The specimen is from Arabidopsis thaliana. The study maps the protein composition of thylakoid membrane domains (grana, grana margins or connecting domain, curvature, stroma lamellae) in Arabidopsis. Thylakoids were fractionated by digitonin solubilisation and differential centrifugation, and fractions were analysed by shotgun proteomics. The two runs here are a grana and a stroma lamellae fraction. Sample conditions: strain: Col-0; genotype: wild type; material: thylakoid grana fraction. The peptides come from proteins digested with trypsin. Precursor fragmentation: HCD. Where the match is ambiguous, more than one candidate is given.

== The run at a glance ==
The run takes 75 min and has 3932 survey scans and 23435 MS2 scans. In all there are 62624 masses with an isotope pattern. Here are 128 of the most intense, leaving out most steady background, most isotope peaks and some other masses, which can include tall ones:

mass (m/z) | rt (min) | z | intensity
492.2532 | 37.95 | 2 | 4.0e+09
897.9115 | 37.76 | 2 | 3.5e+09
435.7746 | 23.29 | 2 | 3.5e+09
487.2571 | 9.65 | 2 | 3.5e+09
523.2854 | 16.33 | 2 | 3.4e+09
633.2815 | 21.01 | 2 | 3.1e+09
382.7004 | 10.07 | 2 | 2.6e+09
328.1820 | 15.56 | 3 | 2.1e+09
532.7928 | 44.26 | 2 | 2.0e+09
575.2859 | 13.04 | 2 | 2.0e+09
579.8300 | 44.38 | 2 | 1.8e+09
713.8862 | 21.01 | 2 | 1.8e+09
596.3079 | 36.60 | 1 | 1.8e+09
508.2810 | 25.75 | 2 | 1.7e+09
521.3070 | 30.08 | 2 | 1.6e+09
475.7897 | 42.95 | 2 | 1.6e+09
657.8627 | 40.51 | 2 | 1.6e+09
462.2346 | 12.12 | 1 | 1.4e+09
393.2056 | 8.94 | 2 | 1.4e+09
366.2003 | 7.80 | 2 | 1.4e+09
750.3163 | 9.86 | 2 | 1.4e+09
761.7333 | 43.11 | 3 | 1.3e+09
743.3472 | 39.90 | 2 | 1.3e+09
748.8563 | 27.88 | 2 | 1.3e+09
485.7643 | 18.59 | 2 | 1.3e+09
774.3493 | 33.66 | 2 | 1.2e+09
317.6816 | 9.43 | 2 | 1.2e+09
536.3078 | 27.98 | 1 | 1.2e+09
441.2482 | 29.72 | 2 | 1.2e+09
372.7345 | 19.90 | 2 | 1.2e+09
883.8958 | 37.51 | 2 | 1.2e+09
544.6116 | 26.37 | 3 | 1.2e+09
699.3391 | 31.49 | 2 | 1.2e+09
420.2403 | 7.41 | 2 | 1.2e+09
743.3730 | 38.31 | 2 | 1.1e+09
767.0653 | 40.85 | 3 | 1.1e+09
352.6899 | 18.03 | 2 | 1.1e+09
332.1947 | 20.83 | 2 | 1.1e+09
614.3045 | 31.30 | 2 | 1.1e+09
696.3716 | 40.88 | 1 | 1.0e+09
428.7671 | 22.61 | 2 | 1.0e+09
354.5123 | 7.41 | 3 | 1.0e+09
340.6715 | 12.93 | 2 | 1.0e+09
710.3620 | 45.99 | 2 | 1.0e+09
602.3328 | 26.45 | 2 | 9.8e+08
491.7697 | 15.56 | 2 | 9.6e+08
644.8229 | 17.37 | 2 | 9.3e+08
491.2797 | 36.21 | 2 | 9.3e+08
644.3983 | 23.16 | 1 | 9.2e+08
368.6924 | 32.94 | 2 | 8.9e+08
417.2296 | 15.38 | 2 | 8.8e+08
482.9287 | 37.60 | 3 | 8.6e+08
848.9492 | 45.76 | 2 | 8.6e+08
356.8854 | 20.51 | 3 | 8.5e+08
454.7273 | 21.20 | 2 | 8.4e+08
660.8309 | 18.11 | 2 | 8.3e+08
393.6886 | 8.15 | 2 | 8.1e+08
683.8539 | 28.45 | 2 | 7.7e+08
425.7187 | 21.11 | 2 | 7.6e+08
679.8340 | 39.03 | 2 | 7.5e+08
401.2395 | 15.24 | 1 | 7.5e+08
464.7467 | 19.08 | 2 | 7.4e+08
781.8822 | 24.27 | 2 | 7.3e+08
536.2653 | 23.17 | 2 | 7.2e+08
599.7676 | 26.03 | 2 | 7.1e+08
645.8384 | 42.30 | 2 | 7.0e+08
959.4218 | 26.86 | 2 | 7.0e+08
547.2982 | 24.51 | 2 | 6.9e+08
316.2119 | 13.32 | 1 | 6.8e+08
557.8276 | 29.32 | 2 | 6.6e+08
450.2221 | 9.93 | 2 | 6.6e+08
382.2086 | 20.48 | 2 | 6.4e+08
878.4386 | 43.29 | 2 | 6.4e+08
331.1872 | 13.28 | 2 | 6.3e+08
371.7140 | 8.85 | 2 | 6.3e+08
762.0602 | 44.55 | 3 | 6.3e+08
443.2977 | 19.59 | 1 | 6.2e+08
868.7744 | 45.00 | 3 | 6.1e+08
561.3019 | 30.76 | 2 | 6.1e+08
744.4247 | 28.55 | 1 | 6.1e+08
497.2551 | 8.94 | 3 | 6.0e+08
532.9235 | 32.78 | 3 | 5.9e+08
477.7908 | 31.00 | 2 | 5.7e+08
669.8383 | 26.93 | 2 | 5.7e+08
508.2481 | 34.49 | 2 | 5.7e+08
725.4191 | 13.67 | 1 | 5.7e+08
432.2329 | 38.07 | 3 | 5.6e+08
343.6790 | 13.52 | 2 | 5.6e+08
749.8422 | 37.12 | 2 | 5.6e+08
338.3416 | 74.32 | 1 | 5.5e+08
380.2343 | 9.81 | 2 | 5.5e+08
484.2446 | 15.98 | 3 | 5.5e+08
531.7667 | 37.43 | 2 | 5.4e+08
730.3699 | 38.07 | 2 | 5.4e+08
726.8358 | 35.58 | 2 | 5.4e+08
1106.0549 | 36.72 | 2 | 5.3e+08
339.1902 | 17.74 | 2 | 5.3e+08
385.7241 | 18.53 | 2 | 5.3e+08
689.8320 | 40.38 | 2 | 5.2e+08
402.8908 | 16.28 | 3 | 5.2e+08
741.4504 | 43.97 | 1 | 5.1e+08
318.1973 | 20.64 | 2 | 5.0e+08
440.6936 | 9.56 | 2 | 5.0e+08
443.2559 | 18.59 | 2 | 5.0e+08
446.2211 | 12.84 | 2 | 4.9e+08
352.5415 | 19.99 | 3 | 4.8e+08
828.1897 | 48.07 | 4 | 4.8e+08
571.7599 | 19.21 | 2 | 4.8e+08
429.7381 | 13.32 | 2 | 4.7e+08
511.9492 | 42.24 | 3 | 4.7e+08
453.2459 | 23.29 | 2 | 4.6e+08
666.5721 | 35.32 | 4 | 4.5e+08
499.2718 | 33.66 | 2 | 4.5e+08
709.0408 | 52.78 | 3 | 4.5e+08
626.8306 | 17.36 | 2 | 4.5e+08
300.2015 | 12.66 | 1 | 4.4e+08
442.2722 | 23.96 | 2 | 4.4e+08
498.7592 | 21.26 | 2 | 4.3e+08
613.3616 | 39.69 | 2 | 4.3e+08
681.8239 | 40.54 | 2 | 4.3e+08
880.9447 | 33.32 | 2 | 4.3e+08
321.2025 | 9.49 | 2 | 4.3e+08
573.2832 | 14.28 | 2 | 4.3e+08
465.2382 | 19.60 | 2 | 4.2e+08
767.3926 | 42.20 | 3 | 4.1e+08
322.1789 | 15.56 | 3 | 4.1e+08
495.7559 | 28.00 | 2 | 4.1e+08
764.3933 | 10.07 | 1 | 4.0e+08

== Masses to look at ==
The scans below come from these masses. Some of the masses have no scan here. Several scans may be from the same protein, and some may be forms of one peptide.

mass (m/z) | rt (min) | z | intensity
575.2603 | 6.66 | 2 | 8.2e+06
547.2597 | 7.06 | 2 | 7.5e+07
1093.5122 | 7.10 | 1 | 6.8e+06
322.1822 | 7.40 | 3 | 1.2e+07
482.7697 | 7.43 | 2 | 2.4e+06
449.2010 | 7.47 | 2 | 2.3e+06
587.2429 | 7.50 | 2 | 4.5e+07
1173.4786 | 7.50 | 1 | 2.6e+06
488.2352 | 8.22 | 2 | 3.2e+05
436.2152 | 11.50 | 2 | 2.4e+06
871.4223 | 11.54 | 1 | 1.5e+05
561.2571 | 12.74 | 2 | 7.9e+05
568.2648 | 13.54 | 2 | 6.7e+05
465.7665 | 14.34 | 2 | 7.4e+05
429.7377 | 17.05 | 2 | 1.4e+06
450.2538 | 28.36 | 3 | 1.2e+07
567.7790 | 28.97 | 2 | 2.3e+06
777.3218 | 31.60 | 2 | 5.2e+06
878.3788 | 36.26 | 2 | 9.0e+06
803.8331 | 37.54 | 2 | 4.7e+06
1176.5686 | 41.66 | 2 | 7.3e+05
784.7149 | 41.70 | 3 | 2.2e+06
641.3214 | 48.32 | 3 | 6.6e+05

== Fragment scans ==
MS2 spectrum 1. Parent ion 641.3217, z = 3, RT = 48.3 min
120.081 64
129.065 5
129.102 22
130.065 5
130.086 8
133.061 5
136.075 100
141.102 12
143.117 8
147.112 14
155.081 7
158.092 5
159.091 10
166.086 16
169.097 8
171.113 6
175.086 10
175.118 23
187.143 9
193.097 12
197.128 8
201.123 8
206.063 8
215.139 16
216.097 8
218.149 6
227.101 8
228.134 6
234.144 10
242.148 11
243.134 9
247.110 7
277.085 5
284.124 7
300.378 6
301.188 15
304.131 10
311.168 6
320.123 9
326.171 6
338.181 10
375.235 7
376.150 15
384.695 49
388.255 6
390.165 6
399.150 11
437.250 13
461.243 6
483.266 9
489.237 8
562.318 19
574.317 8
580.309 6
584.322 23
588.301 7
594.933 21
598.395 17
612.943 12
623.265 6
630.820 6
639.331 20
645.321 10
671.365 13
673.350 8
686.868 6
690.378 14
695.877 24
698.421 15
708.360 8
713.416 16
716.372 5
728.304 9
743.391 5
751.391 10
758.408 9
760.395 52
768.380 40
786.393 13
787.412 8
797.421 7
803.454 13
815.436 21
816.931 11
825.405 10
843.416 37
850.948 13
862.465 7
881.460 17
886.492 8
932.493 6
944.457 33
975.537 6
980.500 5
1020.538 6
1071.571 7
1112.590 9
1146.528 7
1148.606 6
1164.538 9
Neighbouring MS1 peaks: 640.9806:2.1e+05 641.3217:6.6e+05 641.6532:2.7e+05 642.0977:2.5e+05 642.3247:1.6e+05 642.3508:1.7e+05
Proposed sequence: VM(+15.99)ELVGLGYTGW(+15.99)FVYR
Estimated confidence: 90%
Annotation: F immonium (120.081), Y immonium (136.075), y1-NH3 (158.092), W immonium (159.091), y1 (175.118), internal GLG (228.134), b2 (247.110), y2 (338.181), b3 (376.150), internal M(+15.99)EL (390.165), y3 (437.250), a4 (461.243), b4 (489.237), y4 (584.322), b5 (588.301), y10^2+ (639.331), b6 (645.321), y12-H2O^2+ (708.360), b7 (758.408), y5 (786.393), b8-H2O (797.421), b8 (815.436), y6 (843.416), y7 (944.457), y9-H2O (1146.528), y9 (1164.538)

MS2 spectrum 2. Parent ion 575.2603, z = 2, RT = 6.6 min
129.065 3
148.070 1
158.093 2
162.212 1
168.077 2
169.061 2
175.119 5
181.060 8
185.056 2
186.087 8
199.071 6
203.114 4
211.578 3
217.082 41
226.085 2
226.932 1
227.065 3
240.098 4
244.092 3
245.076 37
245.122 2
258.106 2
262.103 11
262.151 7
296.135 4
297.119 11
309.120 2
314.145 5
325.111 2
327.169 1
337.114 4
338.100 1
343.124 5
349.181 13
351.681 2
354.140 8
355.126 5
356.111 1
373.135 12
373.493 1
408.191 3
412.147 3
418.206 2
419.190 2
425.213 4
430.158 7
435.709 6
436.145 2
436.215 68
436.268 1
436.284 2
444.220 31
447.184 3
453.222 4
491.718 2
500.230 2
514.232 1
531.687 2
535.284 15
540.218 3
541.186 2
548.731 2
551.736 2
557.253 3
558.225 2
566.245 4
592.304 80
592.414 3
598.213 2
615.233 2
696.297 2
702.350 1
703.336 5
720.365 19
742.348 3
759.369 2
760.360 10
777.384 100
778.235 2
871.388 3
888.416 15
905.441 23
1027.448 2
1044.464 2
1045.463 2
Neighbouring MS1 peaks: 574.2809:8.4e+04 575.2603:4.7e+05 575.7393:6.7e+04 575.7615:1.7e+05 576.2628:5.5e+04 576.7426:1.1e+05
Proposed sequence: DEQGQGVSSSR
Estimated confidence: 99%
Annotation: y1-NH3 (158.093), y1 (175.119), internal QG (186.087), a2 (217.082), b2-H2O (227.065), internal EQ-H2O (240.098), internal SSS-H2O (244.092), b2 (245.076), y2-NH3 (245.122), internal EQ (258.106), internal SSS (262.103), y2 (262.151), internal QGQ (314.145), y3 (349.181), y7-H2O^2+ (351.681), b3-H2O (355.126), b3-NH3 (356.111), b3 (373.135), b4-H2O (412.147), y4-H2O (418.206), y4-NH3 (419.190), b4 (430.158), y4 (436.215), y9-H2O^2+ (444.220), y9^2+ (453.222), y5 (535.284), b5-NH3 (541.186), y6 (592.304), b6-NH3 (598.213), b6 (615.233), b7-H2O (696.297), y7-H2O (702.350), y7-NH3 (703.336), y7 (720.365), y8-H2O (759.369), y8-NH3 (760.360), y8 (777.384), y9-NH3 (888.416), y9 (905.441)

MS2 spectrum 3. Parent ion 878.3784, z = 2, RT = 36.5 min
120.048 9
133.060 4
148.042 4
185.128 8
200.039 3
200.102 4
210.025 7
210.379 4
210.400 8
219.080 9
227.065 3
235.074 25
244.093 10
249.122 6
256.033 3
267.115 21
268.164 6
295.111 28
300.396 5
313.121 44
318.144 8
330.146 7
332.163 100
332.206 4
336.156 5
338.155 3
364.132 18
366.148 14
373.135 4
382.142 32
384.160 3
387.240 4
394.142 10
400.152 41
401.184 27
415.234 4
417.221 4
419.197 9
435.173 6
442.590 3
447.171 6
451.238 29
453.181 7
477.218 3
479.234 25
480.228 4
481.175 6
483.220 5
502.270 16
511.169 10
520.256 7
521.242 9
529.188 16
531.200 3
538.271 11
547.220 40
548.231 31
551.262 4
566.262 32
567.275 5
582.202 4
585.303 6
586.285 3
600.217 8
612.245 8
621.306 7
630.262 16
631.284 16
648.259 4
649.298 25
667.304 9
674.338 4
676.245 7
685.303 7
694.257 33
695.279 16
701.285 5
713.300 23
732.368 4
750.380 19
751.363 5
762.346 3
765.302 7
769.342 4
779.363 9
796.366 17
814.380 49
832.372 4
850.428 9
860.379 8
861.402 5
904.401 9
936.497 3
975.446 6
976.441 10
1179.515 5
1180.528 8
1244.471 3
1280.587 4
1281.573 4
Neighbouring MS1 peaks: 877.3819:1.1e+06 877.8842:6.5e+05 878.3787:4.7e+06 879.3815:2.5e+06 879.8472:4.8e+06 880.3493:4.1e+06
Proposed sequence: unknown

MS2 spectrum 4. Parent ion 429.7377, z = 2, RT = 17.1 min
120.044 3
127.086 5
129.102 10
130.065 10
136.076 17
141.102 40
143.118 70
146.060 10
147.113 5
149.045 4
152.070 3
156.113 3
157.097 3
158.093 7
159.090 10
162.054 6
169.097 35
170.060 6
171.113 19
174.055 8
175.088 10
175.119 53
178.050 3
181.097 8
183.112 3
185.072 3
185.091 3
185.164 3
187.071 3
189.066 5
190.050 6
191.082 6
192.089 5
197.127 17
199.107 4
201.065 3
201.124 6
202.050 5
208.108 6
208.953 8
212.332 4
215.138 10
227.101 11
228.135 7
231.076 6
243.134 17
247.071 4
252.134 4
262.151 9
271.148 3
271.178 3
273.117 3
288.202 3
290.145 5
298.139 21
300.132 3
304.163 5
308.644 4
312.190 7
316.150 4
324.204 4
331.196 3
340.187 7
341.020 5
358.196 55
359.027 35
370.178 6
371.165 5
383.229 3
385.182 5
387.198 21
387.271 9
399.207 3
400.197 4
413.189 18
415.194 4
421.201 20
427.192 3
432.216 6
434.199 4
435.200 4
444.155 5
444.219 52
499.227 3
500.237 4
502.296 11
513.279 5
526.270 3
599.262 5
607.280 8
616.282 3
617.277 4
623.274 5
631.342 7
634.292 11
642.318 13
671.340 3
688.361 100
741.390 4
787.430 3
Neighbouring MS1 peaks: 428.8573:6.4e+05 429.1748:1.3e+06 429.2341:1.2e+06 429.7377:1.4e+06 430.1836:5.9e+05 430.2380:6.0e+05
Proposed sequence: AVGEDVIR
Estimated confidence: 99%
Annotation: a2 (143.118), y1-NH3 (158.093), b2 (171.113), y1 (175.119), b3 (228.135), y2-NH3 (271.178), y2 (288.202), y3 (387.271), y4 (502.296), y5 (631.342), y6-NH3 (671.340), y6 (688.361), y7 (787.430)

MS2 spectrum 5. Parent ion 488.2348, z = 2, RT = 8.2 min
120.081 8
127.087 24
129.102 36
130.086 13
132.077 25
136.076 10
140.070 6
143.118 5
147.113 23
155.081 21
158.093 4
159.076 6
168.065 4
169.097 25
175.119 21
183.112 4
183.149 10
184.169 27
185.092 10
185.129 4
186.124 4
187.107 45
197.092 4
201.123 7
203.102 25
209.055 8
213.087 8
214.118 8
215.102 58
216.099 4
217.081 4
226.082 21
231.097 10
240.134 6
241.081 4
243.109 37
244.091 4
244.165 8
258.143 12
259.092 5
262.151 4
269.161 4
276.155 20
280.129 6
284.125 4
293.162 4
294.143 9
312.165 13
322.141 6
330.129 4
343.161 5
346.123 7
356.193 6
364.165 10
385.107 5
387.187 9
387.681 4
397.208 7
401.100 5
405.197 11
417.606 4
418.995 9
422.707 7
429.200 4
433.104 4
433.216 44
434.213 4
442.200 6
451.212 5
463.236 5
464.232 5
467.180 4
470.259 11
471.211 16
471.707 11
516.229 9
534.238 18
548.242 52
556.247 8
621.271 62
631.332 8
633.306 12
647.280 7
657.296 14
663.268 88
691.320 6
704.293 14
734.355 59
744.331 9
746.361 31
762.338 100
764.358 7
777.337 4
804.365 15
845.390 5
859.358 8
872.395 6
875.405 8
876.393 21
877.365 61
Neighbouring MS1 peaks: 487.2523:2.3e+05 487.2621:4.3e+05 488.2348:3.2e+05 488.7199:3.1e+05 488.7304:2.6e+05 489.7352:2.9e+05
Proposed sequence: VNEVEEEK
Estimated confidence: 99%
Annotation: y1-H2O (129.102), y1-NH3 (130.086), y1 (147.113), a2 (186.124), b2-NH3 (197.092), b2 (214.118), y2-H2O (258.143), y2 (276.155), b3 (343.161), y3-H2O (387.187), y3 (405.197), y4-H2O (516.229), y4 (534.238), y5 (633.306), y6-H2O (744.331), y7-NH3 (859.358), y7 (876.393)

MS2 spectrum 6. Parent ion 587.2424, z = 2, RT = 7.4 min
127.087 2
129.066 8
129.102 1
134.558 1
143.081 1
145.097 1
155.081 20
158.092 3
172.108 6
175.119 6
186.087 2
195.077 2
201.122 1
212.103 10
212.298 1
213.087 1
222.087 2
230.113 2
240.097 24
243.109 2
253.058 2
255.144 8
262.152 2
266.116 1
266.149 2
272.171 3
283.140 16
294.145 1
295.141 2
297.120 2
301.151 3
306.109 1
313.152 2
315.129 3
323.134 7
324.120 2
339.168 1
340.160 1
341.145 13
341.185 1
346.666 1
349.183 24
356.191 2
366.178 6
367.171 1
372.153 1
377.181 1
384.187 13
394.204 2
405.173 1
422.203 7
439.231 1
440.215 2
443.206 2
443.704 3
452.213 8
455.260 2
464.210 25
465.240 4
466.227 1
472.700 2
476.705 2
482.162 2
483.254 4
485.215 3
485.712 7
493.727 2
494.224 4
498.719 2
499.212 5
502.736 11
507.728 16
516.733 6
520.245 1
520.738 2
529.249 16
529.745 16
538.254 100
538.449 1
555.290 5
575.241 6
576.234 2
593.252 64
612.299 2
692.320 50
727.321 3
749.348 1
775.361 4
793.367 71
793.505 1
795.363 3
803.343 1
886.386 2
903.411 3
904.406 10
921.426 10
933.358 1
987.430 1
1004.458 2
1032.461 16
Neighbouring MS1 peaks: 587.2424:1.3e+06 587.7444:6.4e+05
Proposed sequence: AT(+79.97)QTVEDSSR
Estimated confidence: 99%
Annotation: b2-H3PO4 (155.081), y1-NH3 (158.092), y1 (175.119), internal TV (201.122), internal QT-H2O (212.103), internal QT (230.113), b2 (253.058), y2 (262.152), b3-H3PO4 (283.140), y6^2+ (346.666), y3 (349.183), b4-H3PO4 (384.187), y8-H2O^2+ (452.213), y4 (464.210), b4 (482.162), b5-H3PO4 (483.254), y9-H3PO4^2+ (502.736), p-H3PO4^2+ (538.254), y5-H2O (575.241), y5 (593.252), b6-H3PO4 (612.299), y6 (692.320), b7-H3PO4 (727.321), y7-H2O (775.361), y7 (793.367), y8-H2O (903.411), y8-NH3 (904.406), y8 (921.426), y9-H3PO4 (1004.458)

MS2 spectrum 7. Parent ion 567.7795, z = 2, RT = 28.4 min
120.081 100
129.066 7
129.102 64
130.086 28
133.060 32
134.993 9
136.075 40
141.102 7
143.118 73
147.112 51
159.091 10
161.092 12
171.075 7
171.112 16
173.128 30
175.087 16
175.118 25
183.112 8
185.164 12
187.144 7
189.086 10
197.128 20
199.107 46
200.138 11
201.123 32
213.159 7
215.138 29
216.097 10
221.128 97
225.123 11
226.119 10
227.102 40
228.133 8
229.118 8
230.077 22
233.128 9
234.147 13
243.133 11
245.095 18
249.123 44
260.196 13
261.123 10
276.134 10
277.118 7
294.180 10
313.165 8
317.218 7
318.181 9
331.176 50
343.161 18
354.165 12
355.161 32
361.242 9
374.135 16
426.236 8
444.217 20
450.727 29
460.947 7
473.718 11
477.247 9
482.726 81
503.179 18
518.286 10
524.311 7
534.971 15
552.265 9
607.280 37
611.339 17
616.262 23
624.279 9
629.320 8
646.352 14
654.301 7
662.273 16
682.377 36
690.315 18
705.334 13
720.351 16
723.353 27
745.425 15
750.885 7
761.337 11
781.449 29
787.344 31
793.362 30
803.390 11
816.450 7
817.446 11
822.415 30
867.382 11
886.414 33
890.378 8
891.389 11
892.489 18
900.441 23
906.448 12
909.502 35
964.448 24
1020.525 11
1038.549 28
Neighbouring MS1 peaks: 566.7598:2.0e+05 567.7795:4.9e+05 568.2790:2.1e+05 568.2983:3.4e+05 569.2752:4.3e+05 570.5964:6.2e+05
Proposed sequence: GIPM(+15.99)EELW(+15.99)K
Estimated confidence: 45%
Alternative assignments: anything else (55%)
Annotation: y1-H2O (129.102), y1-NH3 (130.086), a2 (143.118), y1 (147.112), W immonium (159.091), b2 (171.112), y2-H2O (331.176), y7-CH4SO^2+ (450.727), y7-H2O^2+ (473.718), y7^2+ (482.726), y5 (720.351), y6-CH4SO (803.390), y6 (867.382), y7-CH4SO (900.441), y7 (964.448)

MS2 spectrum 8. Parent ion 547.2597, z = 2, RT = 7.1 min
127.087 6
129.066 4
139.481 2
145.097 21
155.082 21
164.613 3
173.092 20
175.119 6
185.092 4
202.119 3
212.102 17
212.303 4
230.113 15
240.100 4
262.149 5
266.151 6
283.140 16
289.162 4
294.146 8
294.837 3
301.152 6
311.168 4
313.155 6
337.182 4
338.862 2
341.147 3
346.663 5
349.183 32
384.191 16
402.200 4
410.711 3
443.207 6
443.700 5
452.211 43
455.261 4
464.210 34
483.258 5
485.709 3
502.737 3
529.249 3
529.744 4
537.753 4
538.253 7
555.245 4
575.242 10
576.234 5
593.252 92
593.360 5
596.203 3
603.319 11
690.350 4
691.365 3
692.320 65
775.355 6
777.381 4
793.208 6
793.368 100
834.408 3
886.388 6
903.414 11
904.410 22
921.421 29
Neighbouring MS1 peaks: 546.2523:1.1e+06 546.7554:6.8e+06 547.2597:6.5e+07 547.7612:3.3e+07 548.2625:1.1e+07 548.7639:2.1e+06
Relative to scan 6, the neutral mass is about 79.97 Da lighter. The peaks in common include that scan's y2, y3, y4, y5, y6, y6^2+, y7 and y8. Moved by the same mass: that scan's b2 to 173.092, b4 to 402.200.
Proposed sequence: ATQTVEDSSR
Estimated confidence: 99%
Annotation: a2 (145.097), b2-H2O (155.082), b2 (173.092), y1 (175.119), internal TQ-CO (202.119), internal TQ-H2O (212.102), internal TQ (230.113), y2 (262.149), b3-H2O (283.140), b3 (301.152), y6^2+ (346.663), y3 (349.183), b4-H2O (384.191), b4 (402.200), y8-H2O^2+ (452.211), y4 (464.210), b5-H2O (483.258), y9-H2O^2+ (502.737), p-H2O^2+ (538.253), y5-H2O (575.242), y5 (593.252), y6 (692.320), y7-H2O (775.355), y7 (793.368), y8-H2O (903.414), y8 (921.421)

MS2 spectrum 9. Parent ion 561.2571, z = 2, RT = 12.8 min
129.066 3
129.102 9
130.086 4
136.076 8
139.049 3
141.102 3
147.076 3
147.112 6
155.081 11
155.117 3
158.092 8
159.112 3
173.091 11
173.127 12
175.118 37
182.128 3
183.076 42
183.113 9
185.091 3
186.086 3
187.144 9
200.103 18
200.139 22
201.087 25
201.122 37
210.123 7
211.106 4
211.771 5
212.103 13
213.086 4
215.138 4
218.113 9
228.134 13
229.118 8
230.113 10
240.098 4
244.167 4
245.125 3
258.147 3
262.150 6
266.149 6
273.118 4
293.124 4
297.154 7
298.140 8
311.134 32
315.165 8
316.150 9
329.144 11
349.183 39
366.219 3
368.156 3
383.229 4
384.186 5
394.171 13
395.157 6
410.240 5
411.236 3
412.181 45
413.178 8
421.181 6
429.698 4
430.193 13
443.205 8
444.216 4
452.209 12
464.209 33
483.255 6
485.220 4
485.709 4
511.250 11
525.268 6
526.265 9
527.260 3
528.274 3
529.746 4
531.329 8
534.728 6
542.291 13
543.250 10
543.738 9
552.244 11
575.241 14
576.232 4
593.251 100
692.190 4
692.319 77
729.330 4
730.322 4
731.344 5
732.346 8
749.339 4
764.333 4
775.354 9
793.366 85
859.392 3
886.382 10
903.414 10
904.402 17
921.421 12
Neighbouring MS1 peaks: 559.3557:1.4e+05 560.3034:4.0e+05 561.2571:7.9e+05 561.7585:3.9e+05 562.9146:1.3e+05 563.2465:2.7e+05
Compared with scan 8, the neutral mass is about 27.99 Da heavier. Shared peaks include scan 8's y1, y2, y3, y4, y5, y6, y7 and y8. Shifted by that mass: that scan's b2 to 201.087, b3 to 329.144, b4 to 430.193.
Proposed sequence: (+27.99)-ATQTVEDSSR
Estimated confidence: 85%
Alternative assignments: anything else (15%)
Annotation: y1-NH3 (158.092), a2 (173.091), internal TV-CO (173.127), y1 (175.118), b2-H2O (183.076), internal TV-H2O (183.113), b2 (201.087), internal TV (201.122), internal VE-H2O (211.106), internal TQ-H2O (212.103), internal VE (229.118), internal TQ (230.113), y2-NH3 (245.125), y2 (262.150), b3-H2O (311.134), b3 (329.144), y3 (349.183), b4-H2O (412.181), b4 (430.193), y8-H2O^2+ (452.209), y4 (464.209), b5-H2O (511.250), y5-H2O (575.241), y5 (593.251), y6 (692.319), y7-H2O (775.354), y7 (793.366), y8-H2O (903.414), y8-NH3 (904.402), y8 (921.421)

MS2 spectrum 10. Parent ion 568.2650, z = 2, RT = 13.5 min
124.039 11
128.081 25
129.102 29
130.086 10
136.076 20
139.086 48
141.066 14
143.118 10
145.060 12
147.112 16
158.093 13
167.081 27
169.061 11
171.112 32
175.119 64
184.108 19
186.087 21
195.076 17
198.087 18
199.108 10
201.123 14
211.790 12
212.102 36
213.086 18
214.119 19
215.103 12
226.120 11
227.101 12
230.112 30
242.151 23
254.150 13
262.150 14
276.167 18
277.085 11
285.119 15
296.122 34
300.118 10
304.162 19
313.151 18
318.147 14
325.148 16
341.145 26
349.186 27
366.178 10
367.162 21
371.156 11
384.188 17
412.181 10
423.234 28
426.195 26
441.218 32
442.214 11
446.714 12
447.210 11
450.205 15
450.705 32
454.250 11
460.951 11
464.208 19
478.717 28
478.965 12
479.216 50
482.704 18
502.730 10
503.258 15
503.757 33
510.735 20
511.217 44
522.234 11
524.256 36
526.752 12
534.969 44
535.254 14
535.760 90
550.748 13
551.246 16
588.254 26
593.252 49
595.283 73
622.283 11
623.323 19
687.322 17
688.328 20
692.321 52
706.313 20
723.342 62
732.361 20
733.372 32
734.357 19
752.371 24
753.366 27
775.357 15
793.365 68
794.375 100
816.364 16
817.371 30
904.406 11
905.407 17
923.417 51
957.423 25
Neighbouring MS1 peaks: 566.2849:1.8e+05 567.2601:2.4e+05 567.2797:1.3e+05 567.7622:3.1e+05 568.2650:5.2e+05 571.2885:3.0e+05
Compared with scan 8, this peptide measures about 42.01 Da heavier. The peaks in common include that scan's y1, y2, y3, y4, y5, y6 and y7. Moved by the same mass: scan 8's b2 to 215.103.
Proposed sequence: (+42.01)-ATQTVEDSSR
Estimated confidence: 99%
Annotation: y1-NH3 (158.093), y1 (175.119), b2 (215.103), y2 (262.150), b3-H2O (325.148), y3 (349.186), b4-H2O (426.195), y4 (464.208), y9-H2O^2+ (502.730), y5 (593.252), y6 (692.321), y7-H2O (775.357), y7 (793.365), y8-NH3 (904.406)

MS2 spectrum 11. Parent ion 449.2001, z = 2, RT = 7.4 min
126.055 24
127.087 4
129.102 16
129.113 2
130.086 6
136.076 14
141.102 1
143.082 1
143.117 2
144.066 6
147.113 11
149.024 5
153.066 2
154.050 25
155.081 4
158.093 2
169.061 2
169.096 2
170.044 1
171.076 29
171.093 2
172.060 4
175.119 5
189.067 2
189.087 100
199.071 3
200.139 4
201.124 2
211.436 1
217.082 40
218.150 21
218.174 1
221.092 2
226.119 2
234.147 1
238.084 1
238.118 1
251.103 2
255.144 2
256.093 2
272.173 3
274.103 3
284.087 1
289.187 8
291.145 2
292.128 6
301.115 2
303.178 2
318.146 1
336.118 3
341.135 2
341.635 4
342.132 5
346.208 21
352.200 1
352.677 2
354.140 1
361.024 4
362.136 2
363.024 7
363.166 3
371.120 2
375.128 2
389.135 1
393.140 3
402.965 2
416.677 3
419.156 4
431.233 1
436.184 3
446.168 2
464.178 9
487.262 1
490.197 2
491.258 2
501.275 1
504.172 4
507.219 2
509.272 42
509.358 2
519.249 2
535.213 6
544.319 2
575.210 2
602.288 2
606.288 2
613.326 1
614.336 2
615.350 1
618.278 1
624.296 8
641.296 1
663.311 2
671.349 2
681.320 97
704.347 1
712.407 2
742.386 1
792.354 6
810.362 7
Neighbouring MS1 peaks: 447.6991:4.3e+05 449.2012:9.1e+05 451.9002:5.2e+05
Proposed sequence: SEGDYGAAK
Estimated confidence: 99%
Annotation: y1-H2O (129.102), y1-NH3 (130.086), Y immonium (136.076), internal AA (143.082), y1 (147.113), a2 (189.087), b2-H2O (199.071), y2-H2O (200.139), y2-NH3 (201.124), b2 (217.082), y2 (218.150), internal YG (221.092), b3-H2O (256.093), b3 (274.103), y3 (289.187), internal YGA (292.128), internal GDY (336.118), y4 (346.208), internal YGAA (363.166), b4-H2O (371.120), internal GDYG (393.140), y5 (509.272), y6-H2O (606.288), y6 (624.296), y7-H2O (663.311), y7 (681.320), y8-H2O (792.354), y8 (810.362)

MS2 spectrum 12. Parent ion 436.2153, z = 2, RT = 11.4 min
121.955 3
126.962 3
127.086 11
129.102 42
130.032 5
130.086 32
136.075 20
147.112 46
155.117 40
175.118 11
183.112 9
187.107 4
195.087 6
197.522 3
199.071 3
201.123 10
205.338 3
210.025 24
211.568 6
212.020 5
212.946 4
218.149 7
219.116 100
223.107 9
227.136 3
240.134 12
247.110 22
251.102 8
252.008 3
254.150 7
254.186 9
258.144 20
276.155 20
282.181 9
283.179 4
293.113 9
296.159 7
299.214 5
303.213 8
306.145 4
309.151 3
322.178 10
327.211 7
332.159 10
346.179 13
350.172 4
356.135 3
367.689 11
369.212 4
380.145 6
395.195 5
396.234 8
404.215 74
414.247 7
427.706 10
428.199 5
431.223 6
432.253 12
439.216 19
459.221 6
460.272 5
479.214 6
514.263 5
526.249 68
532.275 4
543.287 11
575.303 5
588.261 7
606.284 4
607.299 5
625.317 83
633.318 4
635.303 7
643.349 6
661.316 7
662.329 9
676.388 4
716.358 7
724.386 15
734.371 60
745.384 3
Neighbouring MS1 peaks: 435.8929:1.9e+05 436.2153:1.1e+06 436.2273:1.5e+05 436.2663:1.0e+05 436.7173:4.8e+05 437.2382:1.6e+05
Proposed sequence: M(+15.99)VVSYEK
Estimated confidence: 99%
Annotation: y1-H2O (129.102), y1-NH3 (130.086), Y immonium (136.075), y1 (147.112), b2-CH4SO (183.112), internal VS (187.107), a2 (219.116), internal SY-CO (223.107), b2 (247.110), internal SY (251.102), y2-H2O (258.144), y2 (276.155), b3-CH4SO (282.181), internal YE (293.113), internal VSY-H2O (332.159), b3 (346.179), internal VSY (350.172), b4-CH4SO (369.212), internal SYE (380.145), p-CH4SO^2+ (404.215), y3 (439.216), internal VSYE (479.214), y4 (526.249), b5-CH4SO (532.275), y5 (625.317), b6-CH4SO (661.316), y6 (724.386)

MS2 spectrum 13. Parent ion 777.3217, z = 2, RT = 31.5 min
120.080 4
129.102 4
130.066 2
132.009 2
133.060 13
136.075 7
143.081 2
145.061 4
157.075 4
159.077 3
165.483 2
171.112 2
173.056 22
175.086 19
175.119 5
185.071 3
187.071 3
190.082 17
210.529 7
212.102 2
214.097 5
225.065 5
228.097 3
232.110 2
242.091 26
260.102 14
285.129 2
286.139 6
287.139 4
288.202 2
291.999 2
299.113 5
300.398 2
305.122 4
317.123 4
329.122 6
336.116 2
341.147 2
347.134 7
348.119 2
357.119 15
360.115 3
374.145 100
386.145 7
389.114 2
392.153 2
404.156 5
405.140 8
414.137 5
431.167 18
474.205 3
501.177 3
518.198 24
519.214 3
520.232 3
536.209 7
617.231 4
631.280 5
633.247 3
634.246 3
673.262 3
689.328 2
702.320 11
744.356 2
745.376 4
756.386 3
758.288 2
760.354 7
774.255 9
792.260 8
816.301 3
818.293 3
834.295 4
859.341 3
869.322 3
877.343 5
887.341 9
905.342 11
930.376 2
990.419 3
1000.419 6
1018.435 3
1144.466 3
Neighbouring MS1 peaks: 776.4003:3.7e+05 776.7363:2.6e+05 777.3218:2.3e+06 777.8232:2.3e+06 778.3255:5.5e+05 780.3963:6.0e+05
Proposed sequence: no confident match

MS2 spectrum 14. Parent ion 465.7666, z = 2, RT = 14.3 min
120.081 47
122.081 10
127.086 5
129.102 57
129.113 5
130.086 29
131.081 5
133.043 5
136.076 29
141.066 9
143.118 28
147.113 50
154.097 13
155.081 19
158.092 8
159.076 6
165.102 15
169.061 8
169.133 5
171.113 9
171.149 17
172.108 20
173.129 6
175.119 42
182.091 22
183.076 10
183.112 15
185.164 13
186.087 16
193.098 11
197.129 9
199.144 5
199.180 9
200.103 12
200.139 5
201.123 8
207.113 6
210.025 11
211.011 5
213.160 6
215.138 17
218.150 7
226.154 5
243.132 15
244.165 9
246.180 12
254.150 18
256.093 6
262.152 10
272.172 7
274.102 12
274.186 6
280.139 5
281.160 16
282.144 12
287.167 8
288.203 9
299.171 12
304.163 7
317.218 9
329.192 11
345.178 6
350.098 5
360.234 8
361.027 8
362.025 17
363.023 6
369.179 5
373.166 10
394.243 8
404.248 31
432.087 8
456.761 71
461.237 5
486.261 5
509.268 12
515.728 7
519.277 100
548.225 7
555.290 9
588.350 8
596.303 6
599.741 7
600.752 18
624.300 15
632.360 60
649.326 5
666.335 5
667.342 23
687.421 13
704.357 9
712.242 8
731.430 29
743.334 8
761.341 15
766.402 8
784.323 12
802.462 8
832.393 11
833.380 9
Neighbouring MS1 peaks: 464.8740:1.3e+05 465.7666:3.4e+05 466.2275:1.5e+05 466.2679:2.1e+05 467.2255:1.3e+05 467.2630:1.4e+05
Proposed sequence: QAVLN(+0.98)SAVK
Estimated confidence: 99%
Annotation: y1-H2O (129.102), y1-NH3 (130.086), y1 (147.113), a2 (172.108), b2-H2O (182.091), b2-NH3 (183.076), b2 (200.103), y2 (246.180), internal N(+0.98)SA-H2O (256.093), internal N(+0.98)SA (274.102), b3-H2O (281.160), b3-NH3 (282.144), b3 (299.171), y3 (317.218), b4-H2O (394.243), y4 (404.248), p-H2O^2+ (456.761), b5-H2O (509.268), y5 (519.277), b6-H2O (596.303), y6 (632.360), b7-H2O (667.342), y7 (731.430), b8-H2O (766.402), y8 (802.462)

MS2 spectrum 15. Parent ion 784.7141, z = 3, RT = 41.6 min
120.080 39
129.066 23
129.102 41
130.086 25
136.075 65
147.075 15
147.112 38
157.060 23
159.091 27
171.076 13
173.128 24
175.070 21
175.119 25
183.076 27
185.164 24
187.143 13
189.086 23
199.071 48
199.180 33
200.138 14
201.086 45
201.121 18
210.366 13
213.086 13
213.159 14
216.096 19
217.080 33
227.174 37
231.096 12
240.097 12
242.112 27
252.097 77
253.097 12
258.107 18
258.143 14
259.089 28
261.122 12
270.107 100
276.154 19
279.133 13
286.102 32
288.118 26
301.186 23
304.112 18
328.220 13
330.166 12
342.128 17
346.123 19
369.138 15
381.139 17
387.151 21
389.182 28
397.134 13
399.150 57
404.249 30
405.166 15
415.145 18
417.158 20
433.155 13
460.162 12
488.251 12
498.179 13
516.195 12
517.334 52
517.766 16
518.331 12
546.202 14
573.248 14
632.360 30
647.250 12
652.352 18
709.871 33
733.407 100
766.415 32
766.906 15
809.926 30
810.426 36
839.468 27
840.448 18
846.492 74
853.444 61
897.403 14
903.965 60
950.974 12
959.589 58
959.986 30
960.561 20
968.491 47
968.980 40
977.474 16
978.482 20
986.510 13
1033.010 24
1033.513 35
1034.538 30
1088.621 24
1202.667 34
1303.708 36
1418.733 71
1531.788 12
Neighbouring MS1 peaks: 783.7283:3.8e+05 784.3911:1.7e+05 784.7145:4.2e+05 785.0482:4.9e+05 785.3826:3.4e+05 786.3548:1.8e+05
Proposed sequence: (+42.01)-ASSEETSSIDTNELITDLKEK
Estimated confidence: 90%
Annotation: y1-H2O (129.102), y1-NH3 (130.086), internal SS-CO (147.075), y1 (147.112), internal SS-H2O (157.060), internal TS-H2O (171.076), internal SI-CO (173.128), internal SS (175.070), b2-H2O (183.076), internal TS (189.086), internal SE-H2O (199.071), internal LI-CO (199.180), b2 (201.086), internal SI (201.121), internal ET-H2O (213.086), internal TN (216.096), internal SE (217.080), internal LI (227.174), internal ET (231.096), y2-H2O (258.143), internal EE (259.089), b3-H2O (270.107), y2 (276.154), internal SSE-H2O (286.102), b3 (288.118), internal SSE (304.112), internal LIT (328.220), internal IDT (330.166), internal SEE (346.123), b4-H2O (399.150), y3 (404.249), b4 (417.158), internal SSEE (433.155), y4 (517.334), b5 (546.202), y5 (632.360), b6 (647.250), y11^2+ (652.352), y12^2+ (709.871), y6 (733.407), y13^2+ (766.415), y14^2+ (809.926), y14^2+ iso1 (810.426), y7 (846.492), y15^2+ (853.444), y16^2+ (903.965), y17-NH3^2+ (959.986), y17^2+ (968.491), y18^2+ (1033.010), y18^2+ iso1 (1033.513), y9 (1088.621), y10 (1202.667), y11 (1303.708), y12 (1418.733)

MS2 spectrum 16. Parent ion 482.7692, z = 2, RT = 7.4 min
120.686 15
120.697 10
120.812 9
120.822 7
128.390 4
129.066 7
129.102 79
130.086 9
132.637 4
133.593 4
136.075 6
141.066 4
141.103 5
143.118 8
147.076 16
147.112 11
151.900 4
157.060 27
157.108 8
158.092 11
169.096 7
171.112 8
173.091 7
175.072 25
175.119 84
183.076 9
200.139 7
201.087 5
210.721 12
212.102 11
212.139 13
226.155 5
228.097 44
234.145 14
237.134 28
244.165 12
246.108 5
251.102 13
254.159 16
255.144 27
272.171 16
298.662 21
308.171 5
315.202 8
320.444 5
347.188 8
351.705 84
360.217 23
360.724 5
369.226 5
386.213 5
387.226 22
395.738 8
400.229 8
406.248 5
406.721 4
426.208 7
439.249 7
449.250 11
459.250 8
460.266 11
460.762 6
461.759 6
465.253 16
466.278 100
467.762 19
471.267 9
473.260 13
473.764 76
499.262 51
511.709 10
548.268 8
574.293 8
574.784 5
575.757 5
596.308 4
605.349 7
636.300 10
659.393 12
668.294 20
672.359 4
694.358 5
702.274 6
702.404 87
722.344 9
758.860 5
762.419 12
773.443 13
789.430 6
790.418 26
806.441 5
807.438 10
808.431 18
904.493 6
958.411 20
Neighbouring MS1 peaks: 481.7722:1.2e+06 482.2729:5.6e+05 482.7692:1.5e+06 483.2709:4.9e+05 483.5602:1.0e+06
Proposed sequence: SSAPRPPPR
Estimated confidence: 99%
Annotation: internal AP-CO (141.103), a2 (147.076), b2-H2O (157.060), y1-H2O (157.108), y1-NH3 (158.092), internal AP (169.096), b2 (175.072), y1 (175.119), b3-H2O (228.097), b3 (246.108), y2-H2O (254.159), y2-NH3 (255.144), y2 (272.171), b6^2+ (298.662), b7^2+ (347.188), y6-NH3^2+ (351.705), y6^2+ (360.217), y3 (369.226), y7-NH3^2+ (387.226), y7^2+ (395.738), y8^2+ (439.249), y4-NH3 (449.250), y4 (466.278), a5 (471.267), p-H2O^2+ (473.764), b5 (499.262), b6 (596.308), y5-NH3 (605.349), y6-NH3 (702.404), y7-NH3 (773.443), b8 (790.418)

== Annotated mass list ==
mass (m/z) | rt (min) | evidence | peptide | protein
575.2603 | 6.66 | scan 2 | DEQGQGVSSSR | FTSH8
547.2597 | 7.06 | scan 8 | ATQTVEDSSR | psbH
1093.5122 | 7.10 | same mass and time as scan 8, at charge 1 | ATQTVEDSSR | psbH
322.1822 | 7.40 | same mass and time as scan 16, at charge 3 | SSAPRPPPR | Transmembrane protein (A0A178URW0)
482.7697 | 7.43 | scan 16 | SSAPRPPPR | Transmembrane protein (A0A178URW0)
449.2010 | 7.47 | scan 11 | SEGDYGAAK | rps5
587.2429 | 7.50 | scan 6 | AT(+79.97)QTVEDSSR | psbH
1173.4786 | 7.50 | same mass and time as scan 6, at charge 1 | AT(+79.97)QTVEDSSR | psbH
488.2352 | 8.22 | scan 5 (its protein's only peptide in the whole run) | VNEVEEEK | SLH domain-containing protein (Q9LI75) (rests on one peptide)
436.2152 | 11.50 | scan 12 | M(+15.99)VVSYEK | CRD1
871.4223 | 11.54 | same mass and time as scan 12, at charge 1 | M(+15.99)VVSYEK | CRD1
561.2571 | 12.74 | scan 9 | (+27.99)-ATQTVEDSSR | psbH
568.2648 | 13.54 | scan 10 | (+42.01)-ATQTVEDSSR | psbH
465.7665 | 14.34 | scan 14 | QAVLN(+0.98)SAVK | At4g02530
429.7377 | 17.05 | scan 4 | AVGEDVIR | ZEP
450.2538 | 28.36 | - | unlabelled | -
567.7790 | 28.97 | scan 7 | GIPM(+15.99)EELW(+15.99)K (only a guess) | rps5, if the peptide is right
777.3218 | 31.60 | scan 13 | unlabelled | -
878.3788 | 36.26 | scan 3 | unlabelled | -
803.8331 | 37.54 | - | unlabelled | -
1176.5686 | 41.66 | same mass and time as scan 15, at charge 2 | (+42.01)-ASSEETSSIDTNELITDLKEK | CURT1A
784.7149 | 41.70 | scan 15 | (+42.01)-ASSEETSSIDTNELITDLKEK | CURT1A
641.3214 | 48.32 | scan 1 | VM(+15.99)ELVGLGYTGW(+15.99)FVYR | CURT1A

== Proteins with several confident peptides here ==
- Scans 1 and 15: 2 peptides of Protein CURVATURE THYLAKOID 1A, chloroplastic (CURT1A, O04616). These scans cover residues 63-83 and 123-138 of its 164 residues.